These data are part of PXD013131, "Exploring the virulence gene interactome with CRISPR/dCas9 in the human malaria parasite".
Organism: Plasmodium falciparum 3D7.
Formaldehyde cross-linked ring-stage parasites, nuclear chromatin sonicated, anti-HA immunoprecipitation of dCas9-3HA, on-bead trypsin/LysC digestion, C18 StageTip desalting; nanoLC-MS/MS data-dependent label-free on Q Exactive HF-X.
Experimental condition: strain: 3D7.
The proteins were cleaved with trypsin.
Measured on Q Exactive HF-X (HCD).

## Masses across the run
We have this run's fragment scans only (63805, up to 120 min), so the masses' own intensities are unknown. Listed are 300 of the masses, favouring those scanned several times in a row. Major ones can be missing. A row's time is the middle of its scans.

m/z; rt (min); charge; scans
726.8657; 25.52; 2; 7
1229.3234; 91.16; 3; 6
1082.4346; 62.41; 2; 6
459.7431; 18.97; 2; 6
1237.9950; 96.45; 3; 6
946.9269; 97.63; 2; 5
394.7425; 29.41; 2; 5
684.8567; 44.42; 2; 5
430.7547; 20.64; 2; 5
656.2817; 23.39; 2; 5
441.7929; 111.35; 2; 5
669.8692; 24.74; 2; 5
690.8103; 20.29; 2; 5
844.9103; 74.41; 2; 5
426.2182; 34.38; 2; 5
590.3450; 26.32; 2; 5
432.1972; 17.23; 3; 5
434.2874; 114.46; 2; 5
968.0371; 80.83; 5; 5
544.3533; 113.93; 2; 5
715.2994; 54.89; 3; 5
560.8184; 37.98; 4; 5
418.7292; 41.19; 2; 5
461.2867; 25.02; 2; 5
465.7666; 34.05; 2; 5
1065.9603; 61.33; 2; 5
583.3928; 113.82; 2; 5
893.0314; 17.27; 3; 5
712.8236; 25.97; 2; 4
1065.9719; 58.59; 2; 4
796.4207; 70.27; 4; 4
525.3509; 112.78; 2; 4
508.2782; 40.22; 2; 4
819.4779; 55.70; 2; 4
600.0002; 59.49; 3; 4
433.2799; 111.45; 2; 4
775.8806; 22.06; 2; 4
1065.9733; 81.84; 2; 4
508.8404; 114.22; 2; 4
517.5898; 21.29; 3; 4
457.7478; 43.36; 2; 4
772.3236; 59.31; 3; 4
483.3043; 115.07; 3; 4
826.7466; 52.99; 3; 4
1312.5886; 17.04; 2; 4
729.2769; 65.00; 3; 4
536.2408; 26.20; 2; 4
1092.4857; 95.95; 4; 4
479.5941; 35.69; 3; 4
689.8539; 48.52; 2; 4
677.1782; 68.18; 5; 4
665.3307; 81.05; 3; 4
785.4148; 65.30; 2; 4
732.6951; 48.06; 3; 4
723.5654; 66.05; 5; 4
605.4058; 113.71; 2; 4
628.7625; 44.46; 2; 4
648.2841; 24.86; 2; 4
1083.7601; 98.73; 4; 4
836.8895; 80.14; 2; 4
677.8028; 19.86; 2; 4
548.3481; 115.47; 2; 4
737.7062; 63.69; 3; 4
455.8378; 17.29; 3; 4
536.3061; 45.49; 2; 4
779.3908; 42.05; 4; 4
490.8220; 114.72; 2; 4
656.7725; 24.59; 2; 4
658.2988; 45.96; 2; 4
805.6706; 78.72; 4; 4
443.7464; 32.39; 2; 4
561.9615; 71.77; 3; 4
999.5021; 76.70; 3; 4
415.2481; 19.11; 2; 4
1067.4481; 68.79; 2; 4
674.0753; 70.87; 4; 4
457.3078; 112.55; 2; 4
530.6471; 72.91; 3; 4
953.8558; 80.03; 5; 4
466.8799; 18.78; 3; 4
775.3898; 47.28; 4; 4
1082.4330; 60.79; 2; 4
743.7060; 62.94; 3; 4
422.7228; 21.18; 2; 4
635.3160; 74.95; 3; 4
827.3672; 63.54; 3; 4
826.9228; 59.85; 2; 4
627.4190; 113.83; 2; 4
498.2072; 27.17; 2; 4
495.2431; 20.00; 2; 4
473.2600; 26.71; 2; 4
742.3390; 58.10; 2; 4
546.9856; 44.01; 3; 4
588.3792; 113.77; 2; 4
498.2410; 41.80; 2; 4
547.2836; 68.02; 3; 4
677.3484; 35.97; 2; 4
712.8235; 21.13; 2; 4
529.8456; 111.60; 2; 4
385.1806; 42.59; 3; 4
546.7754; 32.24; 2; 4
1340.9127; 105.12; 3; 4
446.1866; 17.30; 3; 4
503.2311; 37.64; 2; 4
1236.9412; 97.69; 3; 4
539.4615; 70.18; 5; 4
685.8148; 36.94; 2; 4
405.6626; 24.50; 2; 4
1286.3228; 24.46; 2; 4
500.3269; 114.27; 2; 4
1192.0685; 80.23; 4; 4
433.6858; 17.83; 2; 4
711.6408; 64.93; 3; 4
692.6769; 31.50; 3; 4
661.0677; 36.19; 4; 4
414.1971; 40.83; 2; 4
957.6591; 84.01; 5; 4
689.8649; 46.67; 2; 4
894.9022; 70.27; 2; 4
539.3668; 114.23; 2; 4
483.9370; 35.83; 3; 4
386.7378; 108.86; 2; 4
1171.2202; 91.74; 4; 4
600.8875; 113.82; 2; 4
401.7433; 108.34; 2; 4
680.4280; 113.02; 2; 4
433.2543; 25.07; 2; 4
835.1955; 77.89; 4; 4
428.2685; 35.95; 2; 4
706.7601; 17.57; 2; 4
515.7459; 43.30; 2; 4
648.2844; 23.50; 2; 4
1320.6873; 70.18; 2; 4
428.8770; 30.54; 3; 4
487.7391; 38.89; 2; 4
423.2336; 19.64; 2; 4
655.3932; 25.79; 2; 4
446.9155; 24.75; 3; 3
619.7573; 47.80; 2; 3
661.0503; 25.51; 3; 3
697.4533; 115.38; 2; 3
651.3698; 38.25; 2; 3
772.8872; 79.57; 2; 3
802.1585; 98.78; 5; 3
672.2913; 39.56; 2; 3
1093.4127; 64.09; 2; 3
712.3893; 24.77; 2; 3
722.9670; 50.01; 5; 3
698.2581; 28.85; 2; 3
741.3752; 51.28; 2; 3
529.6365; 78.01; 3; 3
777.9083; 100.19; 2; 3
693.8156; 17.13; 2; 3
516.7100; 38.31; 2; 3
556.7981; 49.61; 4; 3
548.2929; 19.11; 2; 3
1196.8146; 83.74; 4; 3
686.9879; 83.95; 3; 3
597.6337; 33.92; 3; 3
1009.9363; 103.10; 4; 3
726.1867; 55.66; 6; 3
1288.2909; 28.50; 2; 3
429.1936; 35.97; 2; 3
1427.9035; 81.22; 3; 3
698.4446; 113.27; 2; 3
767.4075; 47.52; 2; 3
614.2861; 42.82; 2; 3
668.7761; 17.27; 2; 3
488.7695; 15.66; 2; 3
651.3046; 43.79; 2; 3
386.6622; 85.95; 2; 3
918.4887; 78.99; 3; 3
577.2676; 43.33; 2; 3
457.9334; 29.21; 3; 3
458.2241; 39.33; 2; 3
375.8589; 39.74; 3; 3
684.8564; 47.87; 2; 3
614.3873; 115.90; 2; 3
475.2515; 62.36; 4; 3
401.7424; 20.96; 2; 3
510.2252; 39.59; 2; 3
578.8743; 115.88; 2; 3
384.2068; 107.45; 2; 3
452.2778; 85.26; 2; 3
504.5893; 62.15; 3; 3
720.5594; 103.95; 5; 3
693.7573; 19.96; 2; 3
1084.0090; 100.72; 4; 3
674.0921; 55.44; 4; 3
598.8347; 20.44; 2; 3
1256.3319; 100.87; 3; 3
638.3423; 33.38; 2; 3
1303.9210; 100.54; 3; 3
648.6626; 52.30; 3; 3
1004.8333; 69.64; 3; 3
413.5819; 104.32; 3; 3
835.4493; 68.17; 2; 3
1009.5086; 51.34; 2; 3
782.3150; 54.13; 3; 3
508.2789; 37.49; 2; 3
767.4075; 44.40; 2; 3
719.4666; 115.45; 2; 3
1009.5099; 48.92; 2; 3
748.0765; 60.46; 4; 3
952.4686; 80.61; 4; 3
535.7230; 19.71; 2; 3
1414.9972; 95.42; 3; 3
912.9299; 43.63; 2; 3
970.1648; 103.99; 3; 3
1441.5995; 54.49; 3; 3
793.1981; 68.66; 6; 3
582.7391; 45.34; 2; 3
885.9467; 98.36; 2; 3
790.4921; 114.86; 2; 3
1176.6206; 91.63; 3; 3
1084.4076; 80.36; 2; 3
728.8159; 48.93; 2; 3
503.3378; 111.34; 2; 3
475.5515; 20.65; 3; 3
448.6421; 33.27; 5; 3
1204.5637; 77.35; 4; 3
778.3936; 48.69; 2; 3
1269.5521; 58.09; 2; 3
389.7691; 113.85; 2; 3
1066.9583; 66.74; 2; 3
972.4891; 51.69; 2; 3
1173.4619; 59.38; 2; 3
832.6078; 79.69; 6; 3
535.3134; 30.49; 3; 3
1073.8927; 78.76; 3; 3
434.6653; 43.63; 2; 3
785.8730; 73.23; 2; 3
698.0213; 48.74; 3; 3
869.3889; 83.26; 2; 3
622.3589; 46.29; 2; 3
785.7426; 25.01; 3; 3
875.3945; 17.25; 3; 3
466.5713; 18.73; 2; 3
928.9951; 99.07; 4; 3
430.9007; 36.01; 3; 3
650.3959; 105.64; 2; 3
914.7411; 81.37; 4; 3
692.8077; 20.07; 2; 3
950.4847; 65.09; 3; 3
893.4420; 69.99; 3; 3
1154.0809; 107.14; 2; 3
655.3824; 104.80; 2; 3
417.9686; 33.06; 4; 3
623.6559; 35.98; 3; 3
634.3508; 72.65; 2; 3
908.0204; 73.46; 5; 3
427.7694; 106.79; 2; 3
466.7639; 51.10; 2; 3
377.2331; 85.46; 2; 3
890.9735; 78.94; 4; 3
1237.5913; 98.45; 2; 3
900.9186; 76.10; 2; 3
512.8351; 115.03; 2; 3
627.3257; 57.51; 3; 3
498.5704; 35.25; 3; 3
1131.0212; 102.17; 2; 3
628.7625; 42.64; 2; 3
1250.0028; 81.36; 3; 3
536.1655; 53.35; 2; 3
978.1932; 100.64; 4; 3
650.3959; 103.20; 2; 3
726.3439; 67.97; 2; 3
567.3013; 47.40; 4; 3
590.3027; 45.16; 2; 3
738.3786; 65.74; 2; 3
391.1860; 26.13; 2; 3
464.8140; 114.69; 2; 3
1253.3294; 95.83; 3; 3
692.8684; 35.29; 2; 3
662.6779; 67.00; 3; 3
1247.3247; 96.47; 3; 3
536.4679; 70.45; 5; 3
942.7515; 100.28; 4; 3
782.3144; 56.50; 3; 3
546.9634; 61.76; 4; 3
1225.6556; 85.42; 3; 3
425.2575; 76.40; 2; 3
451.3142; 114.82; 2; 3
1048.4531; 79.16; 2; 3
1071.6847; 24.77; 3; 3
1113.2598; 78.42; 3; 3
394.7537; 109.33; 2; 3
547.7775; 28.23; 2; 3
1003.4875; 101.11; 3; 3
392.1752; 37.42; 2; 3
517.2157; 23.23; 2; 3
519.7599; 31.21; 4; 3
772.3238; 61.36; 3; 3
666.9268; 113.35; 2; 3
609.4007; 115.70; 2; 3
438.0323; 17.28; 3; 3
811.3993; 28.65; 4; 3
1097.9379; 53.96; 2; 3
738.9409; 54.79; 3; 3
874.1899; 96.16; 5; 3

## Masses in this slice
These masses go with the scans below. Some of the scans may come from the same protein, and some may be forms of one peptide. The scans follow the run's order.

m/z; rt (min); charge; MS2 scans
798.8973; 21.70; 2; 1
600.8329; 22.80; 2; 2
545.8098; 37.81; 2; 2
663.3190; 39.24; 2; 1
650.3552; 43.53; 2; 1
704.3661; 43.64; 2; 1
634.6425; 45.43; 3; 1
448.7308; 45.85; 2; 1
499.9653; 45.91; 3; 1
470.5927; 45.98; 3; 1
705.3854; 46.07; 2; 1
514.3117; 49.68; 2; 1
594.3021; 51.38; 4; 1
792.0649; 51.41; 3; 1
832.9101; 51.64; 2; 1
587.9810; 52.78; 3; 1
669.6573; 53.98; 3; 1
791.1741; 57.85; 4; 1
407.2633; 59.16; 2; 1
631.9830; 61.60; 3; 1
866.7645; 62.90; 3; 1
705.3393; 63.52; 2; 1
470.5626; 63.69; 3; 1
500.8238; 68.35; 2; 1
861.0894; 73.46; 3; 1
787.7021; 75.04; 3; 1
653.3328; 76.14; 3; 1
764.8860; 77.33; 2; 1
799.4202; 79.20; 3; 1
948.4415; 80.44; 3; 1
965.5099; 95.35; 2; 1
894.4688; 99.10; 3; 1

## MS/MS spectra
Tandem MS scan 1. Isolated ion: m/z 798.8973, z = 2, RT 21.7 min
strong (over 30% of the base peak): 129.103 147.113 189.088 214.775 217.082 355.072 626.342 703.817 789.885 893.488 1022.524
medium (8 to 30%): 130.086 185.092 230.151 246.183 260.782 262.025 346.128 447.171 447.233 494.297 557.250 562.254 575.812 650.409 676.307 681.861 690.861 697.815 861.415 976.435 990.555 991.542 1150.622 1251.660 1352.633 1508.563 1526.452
Ranked matches: {"SEETKENERFTVK": "99%"}
Peak labels: y1 +K = 147.113, y2 +V = 246.183, y4 +FT = 494.297, y5 +R = 650.409, y7 +NE = 893.488, y8 +E = 1022.524, y9 +K = 1150.622, y9++ = 575.812, y10 +T = 1251.660, y10++ = 626.342, y11++ +E = 690.861, b2 +SE = 217.082, b3 +E = 346.128, b4 +T = 447.171, b11++ = 676.307, y1-H2O = 129.103, y1-NH3 = 130.086, y11-H2O++ = 681.861, b5-H2O = 557.250, a2 = 189.088, precursor-H2O++ = 789.885, int(TK) = 230.151

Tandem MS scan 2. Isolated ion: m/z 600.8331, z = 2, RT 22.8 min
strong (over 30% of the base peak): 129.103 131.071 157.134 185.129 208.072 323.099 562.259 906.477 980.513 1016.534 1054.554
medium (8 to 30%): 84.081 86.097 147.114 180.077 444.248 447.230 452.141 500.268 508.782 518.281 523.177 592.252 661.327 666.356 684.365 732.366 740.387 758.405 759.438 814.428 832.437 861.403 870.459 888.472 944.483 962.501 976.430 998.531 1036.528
Ranked matches: {"AIEQDLQQKK": "90%"}
Peak labels: y1 +K = 147.114, y6 = 759.438, y7++ +Q = 444.248, y8 +E = 1016.534, y8++ = 508.782, b2 +AI = 185.129, b9 = 1054.554, y1-H2O = 129.103, y7-NH3 = 870.459, y8-H2O = 998.531, y8-NH3++ = 500.268, b9-H2O = 1036.528, a2 = 157.134, Imm-K-NH3 = 84.081, Imm-L/I = 86.097

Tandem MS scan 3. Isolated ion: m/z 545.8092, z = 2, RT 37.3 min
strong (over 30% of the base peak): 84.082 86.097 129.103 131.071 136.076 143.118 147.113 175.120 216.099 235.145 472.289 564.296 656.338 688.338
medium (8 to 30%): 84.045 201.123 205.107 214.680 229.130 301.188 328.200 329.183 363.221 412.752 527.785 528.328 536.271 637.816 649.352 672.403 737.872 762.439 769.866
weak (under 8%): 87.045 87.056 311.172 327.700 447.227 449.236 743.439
Ranked matches: {"TGGILLSTNSK": "99%"}
Peak labels: y1 +K = 147.113, y4 +TNS = 449.236, y5 +S = 536.271, y6 +L = 649.352, y7 +L = 762.439, b3 +TGG = 216.099, b4 +I = 329.183, b8 = 743.439, y1-H2O = 129.103, b4-H2O = 311.172, a4 = 301.188, Imm-K-NH3 = 84.082, Imm-L/I = 86.097, Imm-N = 87.056

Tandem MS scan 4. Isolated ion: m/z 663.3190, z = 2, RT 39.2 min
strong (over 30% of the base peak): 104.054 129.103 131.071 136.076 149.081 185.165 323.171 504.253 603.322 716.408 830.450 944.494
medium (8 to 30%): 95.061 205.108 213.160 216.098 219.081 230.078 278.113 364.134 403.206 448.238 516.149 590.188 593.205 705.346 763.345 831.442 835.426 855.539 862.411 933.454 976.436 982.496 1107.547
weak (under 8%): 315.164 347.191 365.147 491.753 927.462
Ranked matches: {"MSYNNIVTNNR": "99%"}
Peak labels: y3 +NNR = 403.206, y4 +T = 504.253, y5 +V = 603.322, y6 +I = 716.408, y7 +N = 830.450, y8 +N = 944.494, y9 +Y = 1107.547, b2 +MS = 219.081, y8-NH3 = 927.462, b3-H2O = 364.134, b5-NH3 = 593.205, int(IV-CO) = 185.165, int(IV) = 213.160, int(TN) = 216.098, int(YN) = 278.113, int(VTN) = 315.164, int(SYN) = 365.147, Imm-M = 104.054, Imm-Y = 136.076

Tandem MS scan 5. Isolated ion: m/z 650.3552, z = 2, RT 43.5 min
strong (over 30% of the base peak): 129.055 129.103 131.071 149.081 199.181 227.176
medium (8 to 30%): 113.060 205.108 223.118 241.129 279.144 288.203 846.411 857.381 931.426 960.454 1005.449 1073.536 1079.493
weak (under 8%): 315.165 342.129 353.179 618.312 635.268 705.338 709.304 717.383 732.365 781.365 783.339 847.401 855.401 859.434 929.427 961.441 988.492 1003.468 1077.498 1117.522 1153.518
Ranked matches: {"ILLNNNTNDLR": "99%"}
Peak labels: y2 +LR = 288.203, y5 +TND = 618.312, y6 +N = 732.365, y7 +N = 846.411, y8 +N = 960.454, y9 +L = 1073.536, b2 +IL = 227.176, a2 = 199.181

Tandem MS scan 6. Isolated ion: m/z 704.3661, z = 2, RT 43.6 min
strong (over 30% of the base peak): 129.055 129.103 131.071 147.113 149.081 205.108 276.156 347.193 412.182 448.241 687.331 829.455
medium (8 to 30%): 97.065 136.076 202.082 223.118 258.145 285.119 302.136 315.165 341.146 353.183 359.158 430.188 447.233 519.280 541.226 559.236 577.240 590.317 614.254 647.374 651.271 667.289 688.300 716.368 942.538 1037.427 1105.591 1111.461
Ranked matches: {"NSTYLLNNNLNK": "99%"}
Peak labels: y1 +K = 147.113, y6 = 716.368, y7 +L = 829.455, y8 +L = 942.538, b2 +NS = 202.082, y1-H2O = 129.103, b3-H2O = 285.119, Imm-Y = 136.076

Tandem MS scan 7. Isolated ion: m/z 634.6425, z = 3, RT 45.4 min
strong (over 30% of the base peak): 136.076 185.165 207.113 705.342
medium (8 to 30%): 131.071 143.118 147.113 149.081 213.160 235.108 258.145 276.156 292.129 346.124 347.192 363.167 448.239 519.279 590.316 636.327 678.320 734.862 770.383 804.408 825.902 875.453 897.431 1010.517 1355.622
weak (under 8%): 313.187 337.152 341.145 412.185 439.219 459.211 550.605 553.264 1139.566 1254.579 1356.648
Ranked matches: {"AYQALTDEISKENYEK": "99%"}
Peak labels: y1 +K = 147.113, y2 +E = 276.156, y3 +Y = 439.219, y4 +N = 553.264, y7 +SKE = 897.431, y8 +I = 1010.517, y9 +E = 1139.566, y10 +D = 1254.579, y11 +T = 1355.622, y11++ = 678.320, y12++ +L = 734.862, y13++ +A = 770.383, b2 +AY = 235.108, b3 +Q = 363.167, y2-H2O = 258.145, y14-NH3++ = 825.902, a2 = 207.113, int(YQ) = 292.129, int(QAL) = 313.187, int(TDE) = 346.124, int(LTDE) = 459.211, Imm-Y = 136.076

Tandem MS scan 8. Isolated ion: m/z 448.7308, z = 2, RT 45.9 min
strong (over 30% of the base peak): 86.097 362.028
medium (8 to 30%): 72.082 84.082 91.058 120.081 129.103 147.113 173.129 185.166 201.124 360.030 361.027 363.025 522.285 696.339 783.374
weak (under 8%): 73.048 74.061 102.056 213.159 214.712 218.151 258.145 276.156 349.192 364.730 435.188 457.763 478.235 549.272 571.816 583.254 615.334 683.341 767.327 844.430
Ranked matches: {"ISFAEMAK": "99%"}
Peak labels: y1 +K = 147.113, y2 +A = 218.151, y3 +M = 349.192, y4 +E = 478.235, y5 +A = 549.272, y6 +F = 696.339, y7 +S = 783.374, b2 +IS = 201.124, y1-H2O = 129.103, a2 = 173.129, int(SFAE) = 435.188, Imm-K-NH3 = 84.082, Imm-L/I = 86.097, Imm-E = 102.056, Imm-F = 120.081

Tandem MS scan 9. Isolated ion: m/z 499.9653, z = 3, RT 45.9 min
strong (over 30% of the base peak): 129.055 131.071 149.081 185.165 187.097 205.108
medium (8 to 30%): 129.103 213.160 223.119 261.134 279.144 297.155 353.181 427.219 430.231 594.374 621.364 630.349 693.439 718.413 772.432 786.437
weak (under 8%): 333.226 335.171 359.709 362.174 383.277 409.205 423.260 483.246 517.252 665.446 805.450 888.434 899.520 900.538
Ranked matches: {"ILRPNVSPPTYIK": "90%"}
Peak labels: y3 +YIK = 423.260, y5 +PT = 621.364, y6 +P = 718.413, y6++ = 359.709, y7 +S = 805.450, b3 +ILR = 383.277, b5 +PN = 594.374, b6 +V = 693.439, y1-H2O = 129.103, a6 = 665.446

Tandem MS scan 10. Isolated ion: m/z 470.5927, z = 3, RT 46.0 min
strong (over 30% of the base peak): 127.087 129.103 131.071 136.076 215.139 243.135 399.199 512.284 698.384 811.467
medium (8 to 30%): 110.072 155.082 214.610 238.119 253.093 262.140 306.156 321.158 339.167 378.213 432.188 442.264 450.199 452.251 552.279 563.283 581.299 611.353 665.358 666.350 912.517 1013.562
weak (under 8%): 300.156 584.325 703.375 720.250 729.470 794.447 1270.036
Ranked matches: {"LEGPTTLSVLHDK": "99%"}
Peak labels: y2 +DK = 262.140, y3 +H = 399.199, y4 +L = 512.284, y5 +V = 611.353, y6 +S = 698.384, y7 +L = 811.467, y8 +T = 912.517, y9 +T = 1013.562, y11++ +GP = 584.325, b2 +LE = 243.135, b3 +G = 300.156, y1-H2O = 129.103, y7-NH3 = 794.447, b6-H2O = 581.299, a2 = 215.139, int(GP-CO) = 127.087, int(GP) = 155.082, int(HD) = 253.093, Imm-H = 110.072

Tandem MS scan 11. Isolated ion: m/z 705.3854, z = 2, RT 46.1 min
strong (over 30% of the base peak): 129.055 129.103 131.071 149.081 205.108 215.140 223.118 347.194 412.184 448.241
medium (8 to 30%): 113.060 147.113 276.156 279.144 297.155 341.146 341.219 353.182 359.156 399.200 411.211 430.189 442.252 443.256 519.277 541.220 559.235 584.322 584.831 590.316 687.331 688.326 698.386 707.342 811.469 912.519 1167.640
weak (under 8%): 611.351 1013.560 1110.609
Same neutral mass as scan 10, at another charge and at about the same time. Recurring here: that scan's y3, y5, y6, y7, y8, y9 and y11++.
Ranked matches: {"LEGPTTLSVLHDK": "99%"}
Peak labels: y1 +K = 147.113, y3 +HD = 399.200, y5 +VL = 611.351, y6 +S = 698.386, y7 +L = 811.469, y8 +T = 912.519, y9 +T = 1013.560, y10 +P = 1110.609, y11 +G = 1167.640, y11++ = 584.322, y1-H2O = 129.103, a2 = 215.140

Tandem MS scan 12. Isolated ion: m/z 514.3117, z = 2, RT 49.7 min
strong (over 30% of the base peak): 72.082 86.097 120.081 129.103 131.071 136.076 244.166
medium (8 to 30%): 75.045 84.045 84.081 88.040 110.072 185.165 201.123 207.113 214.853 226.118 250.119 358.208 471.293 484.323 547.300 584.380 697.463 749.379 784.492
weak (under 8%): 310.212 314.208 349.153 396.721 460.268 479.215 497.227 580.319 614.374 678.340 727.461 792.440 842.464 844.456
Ranked matches: {"GSVSLILNPK": "99%"}
Peak labels: y2 +PK = 244.166, y3 +N = 358.208, y4 +L = 471.293, y5 +I = 584.380, y6 +L = 697.463, y7 +S = 784.492, y1-H2O = 129.103, b3-H2O = 226.118, int(SLI) = 314.208, Imm-V = 72.082, Imm-K-NH3 = 84.081, Imm-L/I = 86.097

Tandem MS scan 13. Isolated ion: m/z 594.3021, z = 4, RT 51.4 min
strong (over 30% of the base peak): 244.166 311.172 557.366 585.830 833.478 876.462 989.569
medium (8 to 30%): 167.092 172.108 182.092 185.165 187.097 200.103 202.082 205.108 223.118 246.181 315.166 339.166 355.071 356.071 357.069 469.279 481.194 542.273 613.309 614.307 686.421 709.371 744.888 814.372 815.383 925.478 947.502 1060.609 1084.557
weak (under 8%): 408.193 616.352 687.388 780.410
Ranked matches: {"SNLKENEAAGYIHAPYFPQPK": "99%"}
Peak labels: y2 +PK = 244.166, y4 +PQ = 469.279, y5 +F = 616.352, y7 +PY = 876.462, y8 +A = 947.502, y9 +H = 1084.557, y12++ +GYI = 709.371, y13++ +A = 744.888, y14++ +A = 780.410, b2 +SN = 202.082, b3 +L = 315.166, b7 = 815.383, b7++ = 408.193, int(AAG) = 200.103

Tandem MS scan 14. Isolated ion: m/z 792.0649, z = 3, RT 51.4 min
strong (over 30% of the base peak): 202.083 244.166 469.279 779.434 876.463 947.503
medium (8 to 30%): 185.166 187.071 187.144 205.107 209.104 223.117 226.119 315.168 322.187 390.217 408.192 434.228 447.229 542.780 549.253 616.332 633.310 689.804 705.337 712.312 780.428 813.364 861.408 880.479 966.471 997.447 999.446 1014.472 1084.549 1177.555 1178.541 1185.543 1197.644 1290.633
Same neutral mass as scan 13, at another charge and at about the same time. Recurring here: that scan's b2, b3, b7++, y2, y4, y7, y8 and y9.
Ranked matches: {"SNLKENEAAGYIHAPYFPQPK": "99%"}
Peak labels: y2 +PK = 244.166, y4 +PQ = 469.279, y7 +PYF = 876.463, y8 +A = 947.503, y9 +H = 1084.549, y9++ = 542.780, y10 +I = 1197.644, y17++ = 966.471, b2 +SN = 202.083, b3 +L = 315.168, b7++ = 408.192, b10 +AAG = 1014.472, b11 +Y = 1177.555, b12 +I = 1290.633, b10-NH3 = 997.447, b13-H2O++ = 705.337, int(HA) = 209.104, int(PQ) = 226.119, int(IHA) = 322.187

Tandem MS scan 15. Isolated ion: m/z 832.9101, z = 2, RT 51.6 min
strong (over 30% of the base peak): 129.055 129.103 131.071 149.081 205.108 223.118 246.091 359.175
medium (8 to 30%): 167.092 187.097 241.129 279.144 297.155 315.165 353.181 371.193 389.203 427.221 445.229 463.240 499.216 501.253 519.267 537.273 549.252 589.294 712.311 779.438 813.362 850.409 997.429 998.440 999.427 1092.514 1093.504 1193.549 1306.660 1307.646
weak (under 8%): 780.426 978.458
Ranked matches: {"NMLLTNQNFNEAGAK": "99%"}
Peak labels: y6 = 589.294, y8 +NF = 850.409, y9 +Q = 978.458, y10 +N = 1092.514, y11 +T = 1193.549, y12 +L = 1306.660, b2 +NM = 246.091, b3 +L = 359.175, y1-H2O = 129.103

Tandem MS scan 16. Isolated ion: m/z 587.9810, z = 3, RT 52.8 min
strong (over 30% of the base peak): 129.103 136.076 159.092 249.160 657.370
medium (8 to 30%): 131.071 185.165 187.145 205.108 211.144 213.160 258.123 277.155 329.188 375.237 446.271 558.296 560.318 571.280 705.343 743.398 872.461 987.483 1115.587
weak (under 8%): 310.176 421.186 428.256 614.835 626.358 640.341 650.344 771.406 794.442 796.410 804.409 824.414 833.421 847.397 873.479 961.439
Ranked matches: {"LYWAIKDTNPNASIR": "99%"}
Peak labels: y3 +SIR = 375.237, y4 +A = 446.271, y5 +N = 560.318, y6 +P = 657.370, y6++ = 329.188, y7 +N = 771.406, y8 +T = 872.461, y9 +D = 987.483, y10 +K = 1115.587, y10++ = 558.296, y11++ +I = 614.835, y12++ +A = 650.344, y13++ +W = 743.398, b2 +LY = 277.155, y4-H2O = 428.256, y6-NH3 = 640.341, a2 = 249.160, int(WA) = 258.123, int(YWA) = 421.186, Imm-Y = 136.076, Imm-W = 159.092

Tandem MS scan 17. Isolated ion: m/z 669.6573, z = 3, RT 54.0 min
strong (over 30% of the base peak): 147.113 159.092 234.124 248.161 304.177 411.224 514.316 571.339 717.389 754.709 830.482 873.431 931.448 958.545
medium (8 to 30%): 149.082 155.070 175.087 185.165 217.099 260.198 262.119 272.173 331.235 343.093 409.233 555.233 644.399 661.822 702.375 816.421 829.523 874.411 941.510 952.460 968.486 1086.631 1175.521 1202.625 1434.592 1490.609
Ranked matches: {"NFDDENWKQLNNQITK": "90%"}
Peak labels: y1 +K = 147.113, y2 +T = 248.161, y6 = 717.389, y7 +L = 830.482, y9 +KQ = 1086.631, y14++ = 873.431, b2 +NF = 262.119, y8-NH3 = 941.510, a2 = 234.124, Imm-W = 159.092

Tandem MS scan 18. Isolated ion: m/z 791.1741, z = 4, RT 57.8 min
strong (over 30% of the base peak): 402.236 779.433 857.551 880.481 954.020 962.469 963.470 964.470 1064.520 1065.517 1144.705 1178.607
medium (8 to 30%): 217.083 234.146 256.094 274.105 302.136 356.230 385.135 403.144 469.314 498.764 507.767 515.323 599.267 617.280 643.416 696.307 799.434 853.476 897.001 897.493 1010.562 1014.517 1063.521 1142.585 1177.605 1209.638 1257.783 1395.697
Ranked matches: {"KQVLSNENTQLNSNNGYLSTVTIKIPASK": "99%"}
Peak labels: y2 +SK = 234.146, y4 +PA = 402.236, y5 +I = 515.323, y6 +K = 643.416, y8 +TI = 857.551, y11 +STV = 1144.705, y12 +L = 1257.783, y16++ = 853.476, y17++ +S = 897.001, y18++ +N = 954.020, y19++ +L = 1010.562, b3 +KQV = 356.230, b4 +L = 469.314, b7 +SNE = 799.434, b9 +NT = 1014.517, b9++ = 507.767, b10 +Q = 1142.585, b9-H2O++ = 498.764

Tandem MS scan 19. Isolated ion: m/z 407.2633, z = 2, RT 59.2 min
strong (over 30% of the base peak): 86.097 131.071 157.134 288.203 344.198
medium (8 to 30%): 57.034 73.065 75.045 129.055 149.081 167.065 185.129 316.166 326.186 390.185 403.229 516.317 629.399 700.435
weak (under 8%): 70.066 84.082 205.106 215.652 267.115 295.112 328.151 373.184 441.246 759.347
Ranked matches: {"IAILDIR": "99%"}
Peak labels: y2 +IR = 288.203, y3 +D = 403.229, y4 +L = 516.317, y5 +I = 629.399, y6 +A = 700.435, b2 +IA = 185.129, a2 = 157.134, Imm-L/I = 86.097

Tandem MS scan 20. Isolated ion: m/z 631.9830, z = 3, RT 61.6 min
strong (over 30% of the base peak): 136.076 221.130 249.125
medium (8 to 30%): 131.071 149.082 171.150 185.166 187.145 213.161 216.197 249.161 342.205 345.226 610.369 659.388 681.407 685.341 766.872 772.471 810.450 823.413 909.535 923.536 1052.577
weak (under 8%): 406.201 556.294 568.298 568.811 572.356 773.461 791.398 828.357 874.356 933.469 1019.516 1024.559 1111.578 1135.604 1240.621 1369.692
Ranked matches: {"TFIYEESDHLSNIGLR": "99%"}
Peak labels: y3 +GLR = 345.226, y5 +NI = 572.356, y6 +S = 659.388, y7 +L = 772.471, y8 +H = 909.535, y9 +D = 1024.559, y10 +S = 1111.578, y10++ = 556.294, y11 +E = 1240.621, y12 +E = 1369.692, y12++ = 685.341, y13++ +Y = 766.872, y14++ +I = 823.413, b2 +TF = 249.125, a2 = 221.130, int(IYE) = 406.201, Imm-Y = 136.076

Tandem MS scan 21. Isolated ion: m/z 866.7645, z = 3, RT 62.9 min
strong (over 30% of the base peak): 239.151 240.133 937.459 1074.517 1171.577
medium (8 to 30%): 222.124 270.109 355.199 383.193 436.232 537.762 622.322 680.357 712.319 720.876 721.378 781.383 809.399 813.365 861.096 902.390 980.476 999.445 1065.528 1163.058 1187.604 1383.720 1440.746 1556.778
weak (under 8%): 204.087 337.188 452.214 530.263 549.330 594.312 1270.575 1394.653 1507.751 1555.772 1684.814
Ranked matches: {"QKPDGIFQEDGPVIHQEMIGGFR": "99%"}
Peak labels: y4 = 436.232, y6 +MI = 680.357, y7 +E = 809.399, y8 +Q = 937.459, y9 +H = 1074.517, y9++ = 537.762, y10 +I = 1187.604, y12 +PV = 1383.720, y13 +G = 1440.746, y13++ = 720.876, y14 +D = 1555.772, y15 +E = 1684.814, y17++ +FQ = 980.476, y19++ +GI = 1065.528, y21++ +PD = 1171.577, y21+++ = 781.383, y21-NH3++ = 1163.058, b2-H2O = 239.151, b2-NH3 = 240.133, b3-NH3 = 337.188, b4-NH3 = 452.214, b6-NH3 = 622.322, b13-NH3 = 1394.653, b14-NH3 = 1507.751, precursor-NH3+++ = 861.096, int(PDG) = 270.109, int(PDGI) = 383.193, int(PDGIF) = 530.263, y13++ isotope = 721.378, y14 isotope = 1556.778

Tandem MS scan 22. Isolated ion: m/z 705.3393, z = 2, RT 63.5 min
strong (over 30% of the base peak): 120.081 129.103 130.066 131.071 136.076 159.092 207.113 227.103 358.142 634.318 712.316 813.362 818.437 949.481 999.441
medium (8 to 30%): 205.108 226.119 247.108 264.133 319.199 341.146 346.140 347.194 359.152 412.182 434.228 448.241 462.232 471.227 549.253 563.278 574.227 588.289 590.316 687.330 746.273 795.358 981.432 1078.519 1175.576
Ranked matches: {"SFPEMLAATAESR": "99%"}
Peak labels: y4 = 462.232, y5 +T = 563.278, y6 +A = 634.318, y8 +LA = 818.437, y9 +M = 949.481, y10 +E = 1078.519, y11 +P = 1175.576, y11++ = 588.289, b5-H2O = 574.227, a2 = 207.113, int(PEM) = 358.142, int(PEML) = 471.227, Imm-F = 120.081

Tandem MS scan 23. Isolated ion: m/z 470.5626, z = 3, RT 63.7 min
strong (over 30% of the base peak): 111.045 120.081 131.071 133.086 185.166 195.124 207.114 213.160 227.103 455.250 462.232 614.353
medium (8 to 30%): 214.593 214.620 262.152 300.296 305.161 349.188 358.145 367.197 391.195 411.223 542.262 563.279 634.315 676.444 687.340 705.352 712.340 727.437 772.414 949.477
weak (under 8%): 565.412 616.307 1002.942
The same neutral mass as scan 22, at another charge and at about the same time. Shared peaks include scan 22's y4, y5, y6 and y9.
Ranked matches: {"SFPEMLAATAESR": "99%"}
Peak labels: y2 +SR = 262.152, y3 +E = 391.195, y4 +A = 462.232, y5 +T = 563.279, y6 +A = 634.315, y7 +A = 705.352, y9 +ML = 949.477, y6-H2O = 616.307, y7-H2O = 687.340, a2 = 207.114, int(PEM) = 358.145, int(PEMLA) = 542.262, Imm-F = 120.081

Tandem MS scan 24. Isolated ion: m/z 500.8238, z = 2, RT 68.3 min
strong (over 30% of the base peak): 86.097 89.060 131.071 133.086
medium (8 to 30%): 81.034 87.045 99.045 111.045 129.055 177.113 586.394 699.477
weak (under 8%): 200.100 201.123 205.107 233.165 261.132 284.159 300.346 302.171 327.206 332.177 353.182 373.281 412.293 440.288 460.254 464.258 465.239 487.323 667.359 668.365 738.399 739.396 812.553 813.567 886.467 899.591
Ranked matches: {"TSLIVNLLK": "90%", "TSLLVNLIK": "5%"}
Peak labels for the first candidate: y3 +LLK = 373.281, y4 +N = 487.323, y5 +V = 586.394, y6 +I = 699.477, y7 +L = 812.553, y8 +S = 899.591, b3 +TSL = 302.171, b3-H2O = 284.159, Imm-L/I = 86.097

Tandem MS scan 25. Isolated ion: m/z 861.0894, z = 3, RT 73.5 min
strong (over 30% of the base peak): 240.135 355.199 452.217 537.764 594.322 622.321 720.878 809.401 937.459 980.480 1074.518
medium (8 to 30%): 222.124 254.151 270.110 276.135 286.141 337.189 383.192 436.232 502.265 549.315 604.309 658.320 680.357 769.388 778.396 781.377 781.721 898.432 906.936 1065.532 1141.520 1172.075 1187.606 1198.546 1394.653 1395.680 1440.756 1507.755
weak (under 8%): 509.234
Compared with scan 21, this peptide measures about 17.03 Da lighter. The peaks in common include that scan's y9, y9++, y10, y13, y13++, y17++, y19++ and y21+++.
Ranked matches: {"[-17.0265]-QKPDGIFQEDGPVIHQEMIGGFR": "99%"}
Peak labels: y4 = 436.232, y5 +I = 549.315, y6 +M = 680.357, y7 +E = 809.401, y8 +Q = 937.459, y9 +H = 1074.518, y9++ = 537.764, y10 +I = 1187.606, y13 +GPV = 1440.756, y13++ = 720.878, y14++ +D = 778.396, y16++ +QE = 906.936, y17++ +F = 980.480, y19++ +GI = 1065.532, y21+++ +PD = 781.377, b2 +[-17.0265]-QK = 240.135, b3 +P = 337.189, b4 +D = 452.217, b5 +G = 509.234, b6 +I = 622.321, b7 +F = 769.388, b10 +QED = 1141.520, b11 +G = 1198.546, b13 +PV = 1394.653, b14 +I = 1507.755, y16-NH3++ = 898.432, b2-H2O = 222.124, b6-H2O = 604.309, int(GPV) = 254.151, int(PDG) = 270.110, int(FQ) = 276.135, int(DGI) = 286.141, int(PDGI) = 383.192, int(PDGIFQ) = 658.320

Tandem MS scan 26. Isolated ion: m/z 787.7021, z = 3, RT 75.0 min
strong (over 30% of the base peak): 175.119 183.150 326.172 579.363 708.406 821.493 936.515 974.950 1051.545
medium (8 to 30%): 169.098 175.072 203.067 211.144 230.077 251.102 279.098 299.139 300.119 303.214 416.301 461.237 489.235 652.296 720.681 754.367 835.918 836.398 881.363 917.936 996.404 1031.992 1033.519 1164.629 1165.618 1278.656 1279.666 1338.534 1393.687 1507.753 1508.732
Ranked matches: {"SDPLDYYNDNIDDIEYLKR": "99%"}
Peak labels: y1 +R = 175.119, y2 +K = 303.214, y3 +L = 416.301, y4 +Y = 579.363, y5 +E = 708.406, y6 +I = 821.493, y7 +D = 936.515, y8 +D = 1051.545, y9 +I = 1164.629, y10 +N = 1278.656, y11 +D = 1393.687, y12 +N = 1507.753, y12++ = 754.367, y13++ +Y = 835.918, y15++ +DY = 974.950, b2 +SD = 203.067, b3 +P = 300.119, y8-H2O = 1033.519, a2 = 175.072, int(PL-CO) = 183.150, int(PL) = 211.144, int(ND) = 230.077, int(DY-CO) = 251.102, int(DY) = 279.098, int(DPL) = 326.172, int(PLDY) = 489.235, int(PLDYY) = 652.296, y10 isotope = 1279.666

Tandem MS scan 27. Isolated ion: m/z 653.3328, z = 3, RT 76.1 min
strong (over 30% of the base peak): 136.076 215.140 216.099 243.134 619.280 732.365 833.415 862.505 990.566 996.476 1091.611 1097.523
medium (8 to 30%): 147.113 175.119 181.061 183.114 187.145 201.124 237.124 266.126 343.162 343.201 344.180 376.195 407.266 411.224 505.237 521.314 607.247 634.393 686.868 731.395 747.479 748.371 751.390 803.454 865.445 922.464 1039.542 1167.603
Ranked matches: {"IETLQYLTYTINENSR": "99%"}
Peak labels: y1 +R = 175.119, y3 +NS = 376.195, y4 +E = 505.237, y5 +N = 619.280, y6 +I = 732.365, y7 +T = 833.415, y8 +Y = 996.476, y9 +T = 1097.523, b2 +IE = 243.134, b3 +T = 344.180, a2 = 215.140, int(TLQ) = 343.201, Imm-Y = 136.076
Likely also present: SQTQDLLNFLK [z=2] - y1 = 147.113, b2 = 216.099, y3 = 407.266, y5 = 634.393, y6 = 747.479, y7 = 862.505, y8 = 990.566, y9 = 1091.611

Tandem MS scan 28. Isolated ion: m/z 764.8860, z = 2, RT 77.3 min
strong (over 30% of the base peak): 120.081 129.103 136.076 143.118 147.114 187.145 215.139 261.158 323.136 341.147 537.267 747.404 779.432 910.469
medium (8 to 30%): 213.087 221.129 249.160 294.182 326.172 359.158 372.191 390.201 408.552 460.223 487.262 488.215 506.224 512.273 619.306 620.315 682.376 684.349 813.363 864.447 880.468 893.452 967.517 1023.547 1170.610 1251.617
Ranked matches: {"ETQFLYPIFENK": "99%"}
Peak labels: y1 +K = 147.114, y2 +N = 261.158, y3 +E = 390.201, y4 +F = 537.267, y6 +PI = 747.404, y7 +Y = 910.469, y8 +L = 1023.547, y8++ = 512.273, y9 +F = 1170.610, b3 +ETQ = 359.158, b4 +F = 506.224, b5 +L = 619.306, y1-H2O = 129.103, y3-H2O = 372.191, y7-NH3 = 893.452, b2-H2O = 213.087, b3-H2O = 341.147, b4-H2O = 488.215, b10-NH3 = 1251.617, Imm-F = 120.081, Imm-Y = 136.076

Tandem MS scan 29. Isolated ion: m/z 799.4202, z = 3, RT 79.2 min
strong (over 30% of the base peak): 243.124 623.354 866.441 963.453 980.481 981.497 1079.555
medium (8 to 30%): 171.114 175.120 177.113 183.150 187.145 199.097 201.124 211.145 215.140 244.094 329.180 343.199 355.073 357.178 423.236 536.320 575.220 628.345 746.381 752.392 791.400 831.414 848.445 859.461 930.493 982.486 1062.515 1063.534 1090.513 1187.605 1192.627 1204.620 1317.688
Ranked matches: {"VKELYNTLNELVNNESITFR": "99%"}
Peak labels: y1 +R = 175.120, y3 +TF = 423.236, y4 +I = 536.320, y5 +S = 623.354, y6 +E = 752.392, y7 +N = 866.441, y8 +N = 980.481, y9 +V = 1079.555, y10 +L = 1192.627, b7 = 848.445, b10 +LNE = 1204.620, b11 +L = 1317.688, y8-NH3 = 963.453, y9-NH3 = 1062.515, b2-NH3 = 211.145, b7-NH3 = 831.414, b10-NH3 = 1187.605, int(TL-CO) = 187.145, int(SI) = 201.124, int(TL) = 215.140, int(NE) = 244.094, int(NTL) = 329.180, int(LNE) = 357.178

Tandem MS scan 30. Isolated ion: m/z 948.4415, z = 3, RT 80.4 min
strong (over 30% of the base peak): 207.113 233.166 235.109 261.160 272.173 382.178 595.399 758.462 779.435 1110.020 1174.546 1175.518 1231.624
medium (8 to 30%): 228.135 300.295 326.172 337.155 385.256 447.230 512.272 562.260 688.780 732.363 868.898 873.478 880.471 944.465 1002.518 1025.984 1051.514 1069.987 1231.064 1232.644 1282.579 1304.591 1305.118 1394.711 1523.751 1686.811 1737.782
Ranked matches: {"SFFLESDENSYEYTKEDYPLLPR with an M+1 precursor": "99%"}
Peak labels: y2 +PR = 272.173, y3 +L = 385.256, y5 +PL = 595.399, y6 +Y = 758.462, y7 +D = 873.478, y8 +E = 1002.518, y11 +YTK = 1394.711, y12 +E = 1523.751, y13 +Y = 1686.811, y15++ +NS = 944.465, y18++ +SDE = 1110.020, y19++ +E = 1174.546, y20++ +L = 1231.064, y21++ +F = 1304.591, b2 +SF = 235.109, b3 +F = 382.178, a2 = 207.113, int(FL-CO) = 233.166, int(FL) = 261.160

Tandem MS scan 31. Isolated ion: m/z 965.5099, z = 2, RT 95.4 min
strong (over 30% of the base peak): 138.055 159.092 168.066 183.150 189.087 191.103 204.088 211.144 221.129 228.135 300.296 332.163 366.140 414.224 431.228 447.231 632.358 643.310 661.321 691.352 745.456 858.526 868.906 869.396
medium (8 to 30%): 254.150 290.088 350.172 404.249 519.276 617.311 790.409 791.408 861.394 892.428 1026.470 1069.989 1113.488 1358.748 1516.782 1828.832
Ranked matches: {"LNWSAEEELLLLDGISK": "99%"}
Peak labels: y4 = 404.249, y5 +D = 519.276, y6 +L = 632.358, y7 +L = 745.456, y8 +L = 858.526, y12 = 1358.748, y14 +SA = 1516.782, b2 +LN = 228.135, Imm-W = 159.092

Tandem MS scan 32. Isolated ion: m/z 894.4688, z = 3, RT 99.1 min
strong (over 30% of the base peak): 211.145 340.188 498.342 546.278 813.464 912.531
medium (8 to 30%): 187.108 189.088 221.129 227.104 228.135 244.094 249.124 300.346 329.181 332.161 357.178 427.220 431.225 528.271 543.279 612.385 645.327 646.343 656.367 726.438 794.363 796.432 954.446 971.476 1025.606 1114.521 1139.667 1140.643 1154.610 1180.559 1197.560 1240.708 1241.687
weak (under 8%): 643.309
Ranked matches: {"SVLNELSNNPEMLTNLVSNNPILR": "99%"}
Peak labels: y4 = 498.342, y5 +N = 612.385, y6 +N = 726.438, y7 +S = 813.464, y8 +V = 912.531, y9 +L = 1025.606, y10 +N = 1139.667, y11 +T = 1240.708, b2 +SV = 187.108, b5 +LNE = 543.279, b6 +L = 656.367, b9 +SNN = 971.476, y7-NH3 = 796.432, b9-NH3 = 954.446, b11-NH3 = 1180.559, int(PI) = 211.145, int(PE) = 227.104, int(LN) = 228.135, int(NE) = 244.094, int(LTN) = 329.181, int(LNE) = 357.178

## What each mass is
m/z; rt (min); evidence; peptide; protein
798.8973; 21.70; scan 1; SEETKENERFTVK; C3 of Bos taurus, a contaminant
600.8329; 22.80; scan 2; AIEQDLQQKK; Early transcribed membrane protein 10.2 (Q8IJ76)
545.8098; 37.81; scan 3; TGGILLSTNSK; V-type proton ATPase subunit a, putative (Q8IAQ8)
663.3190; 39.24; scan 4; MSYNNIVTNNR; Polyadenylate-binding protein-interacting protein 1, putative (Q8IIS9)
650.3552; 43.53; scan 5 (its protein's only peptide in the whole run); ILLNNNTNDLR; Zinc finger protein, putative (Q8IEL2) (rests on one peptide)
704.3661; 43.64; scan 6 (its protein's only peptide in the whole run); NSTYLLNNNLNK; Uncharacterized protein (A0A5K1K7Z9) (rests on one peptide)
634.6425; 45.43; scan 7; AYQALTDEISKENYEK; Translocation protein SEC63, putative (Q8IEC8)
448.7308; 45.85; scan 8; ISFAEMAK; Polyadenylate-binding protein-interacting protein 1, putative (Q8IIS9)
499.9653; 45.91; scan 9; ILRPNVSPPTYIK; V-type proton ATPase subunit a, putative (Q8IAQ8)
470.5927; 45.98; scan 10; LEGPTTLSVLHDK; Polyadenylate-binding protein-interacting protein 1, putative (Q8IIS9)
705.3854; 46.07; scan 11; LEGPTTLSVLHDK; Polyadenylate-binding protein-interacting protein 1, putative (Q8IIS9)
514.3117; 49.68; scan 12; GSVSLILNPK; Transcriptional coactivator ADA2 (Q8IJP9)
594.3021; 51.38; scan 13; SNLKENEAAGYIHAPYFPQPK; Translocation protein SEC63, putative (Q8IEC8)
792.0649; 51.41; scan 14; SNLKENEAAGYIHAPYFPQPK; Translocation protein SEC63, putative (Q8IEC8)
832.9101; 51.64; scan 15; NMLLTNQNFNEAGAK; V-type proton ATPase subunit a, putative (Q8IAQ8)
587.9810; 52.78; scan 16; LYWAIKDTNPNASIR; Phosphatidylinositol 3- and 4-kinase, putative (O77353)
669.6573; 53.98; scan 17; NFDDENWKQLNNQITK; Eukaryotic translation initiation factor 3 subunit M (Q8I1Q5)
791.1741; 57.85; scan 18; KQVLSNENTQLNSNNGYLSTVTIKIPASK; C3 of Bos taurus, a contaminant
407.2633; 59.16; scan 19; IAILDIR; Phosphatidylinositol 3- and 4-kinase, putative (O77353)
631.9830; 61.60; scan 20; TFIYEESDHLSNIGLR; Phospholipid-transporting ATPase, putative (Q8I5I3)
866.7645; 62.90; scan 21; QKPDGIFQEDGPVIHQEMIGGFR; C3 of Bos taurus, a contaminant
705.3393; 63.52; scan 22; SFPEMLAATAESR; Translocation protein SEC63, putative (Q8IEC8)
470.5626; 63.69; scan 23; SFPEMLAATAESR; Translocation protein SEC63, putative (Q8IEC8)
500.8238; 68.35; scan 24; TSLIVNLLK; Phenylalanine--tRNA ligase beta subunit (Q8IIW2)
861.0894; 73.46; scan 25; [-17.0265]-QKPDGIFQEDGPVIHQEMIGGFR; C3 of Bos taurus, a contaminant
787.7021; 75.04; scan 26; SDPLDYYNDNIDDIEYLKR; Phospholipid-transporting ATPase, putative (Q8I5I3)
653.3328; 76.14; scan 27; IETLQYLTYTINENSR; Translocation protein SEC63, putative (Q8IEC8)
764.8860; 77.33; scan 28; ETQFLYPIFENK; Phenylalanine--tRNA ligase beta subunit (Q8IIW2)
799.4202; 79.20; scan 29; VKELYNTLNELVNNESITFR; Polyadenylate-binding protein-interacting protein 1, putative (Q8IIS9)
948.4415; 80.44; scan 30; SFFLESDENSYEYTKEDYPLLPR with an M+1 precursor; Polyadenylate-binding protein-interacting protein 1, putative (Q8IIS9)
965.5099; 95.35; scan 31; LNWSAEEELLLLDGISK; Transcriptional coactivator ADA2 (Q8IJP9)
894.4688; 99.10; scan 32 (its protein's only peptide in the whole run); SVLNELSNNPEMLTNLVSNNPILR; Ubiquitin domain-containing protein DSK2, putative (Q8IIM8) (rests on one peptide)

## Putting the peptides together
- Scans 1, 18, 21 and 25: 3 peptides of Complement C3 (C3, Q2UVX4, Bos taurus), a common contaminant. These scans cover residues 66-94, 1111-1133 and 1320-1332 of its 1661 residues.
- Scans 3, 9 and 15: 3 peptides of V-type proton ATPase subunit a, putative (PF3D7_0806800, Q8IAQ8). These scans cover residues 439-451, 784-798 and 810-820 of its 1053 residues.
- Scans 4, 8, 10, 11, 29 and 30: 5 peptides of Polyadenylate-binding protein-interacting protein 1, putative (PF3D7_1107300, Q8IIS9). These scans cover residues 1559-1569, 1855-1862, 2882-2901, 2925-2937 and 3281-3303 of its 3334 residues.
- Scans 7, 13, 14, 22, 23 and 27: 4 peptides of Translocation protein SEC63, putative (PF3D7_1318800, Q8IEC8). These scans cover residues 177-192, 254-269, 272-284 and 478-498 of its 651 residues.
- Scans 12 and 31: 2 peptides of Transcriptional coactivator ADA2 (PF3D7_1014600, Q8IJP9). These scans cover residues 1589-1605 and 2564-2573 of its 2578 residues.
- Scans 16 and 19: 2 peptides of Phosphatidylinositol 3- and 4-kinase, putative (PF3D7_0311300, O77353). These scans cover residues 112-126 and 294-300 of its 953 residues.
- Scans 20 and 26: 2 peptides of Phospholipid-transporting ATPase, putative (PF3D7_1223400, Q8I5I3). These scans cover residues 948-966 and 1155-1170 of its 1618 residues.
- Scans 24 and 28: 2 peptides of Phenylalanine--tRNA ligase beta subunit (PF3D7_1104000, Q8IIW2). These scans cover residues 295-306 and 464-472 of its 623 residues.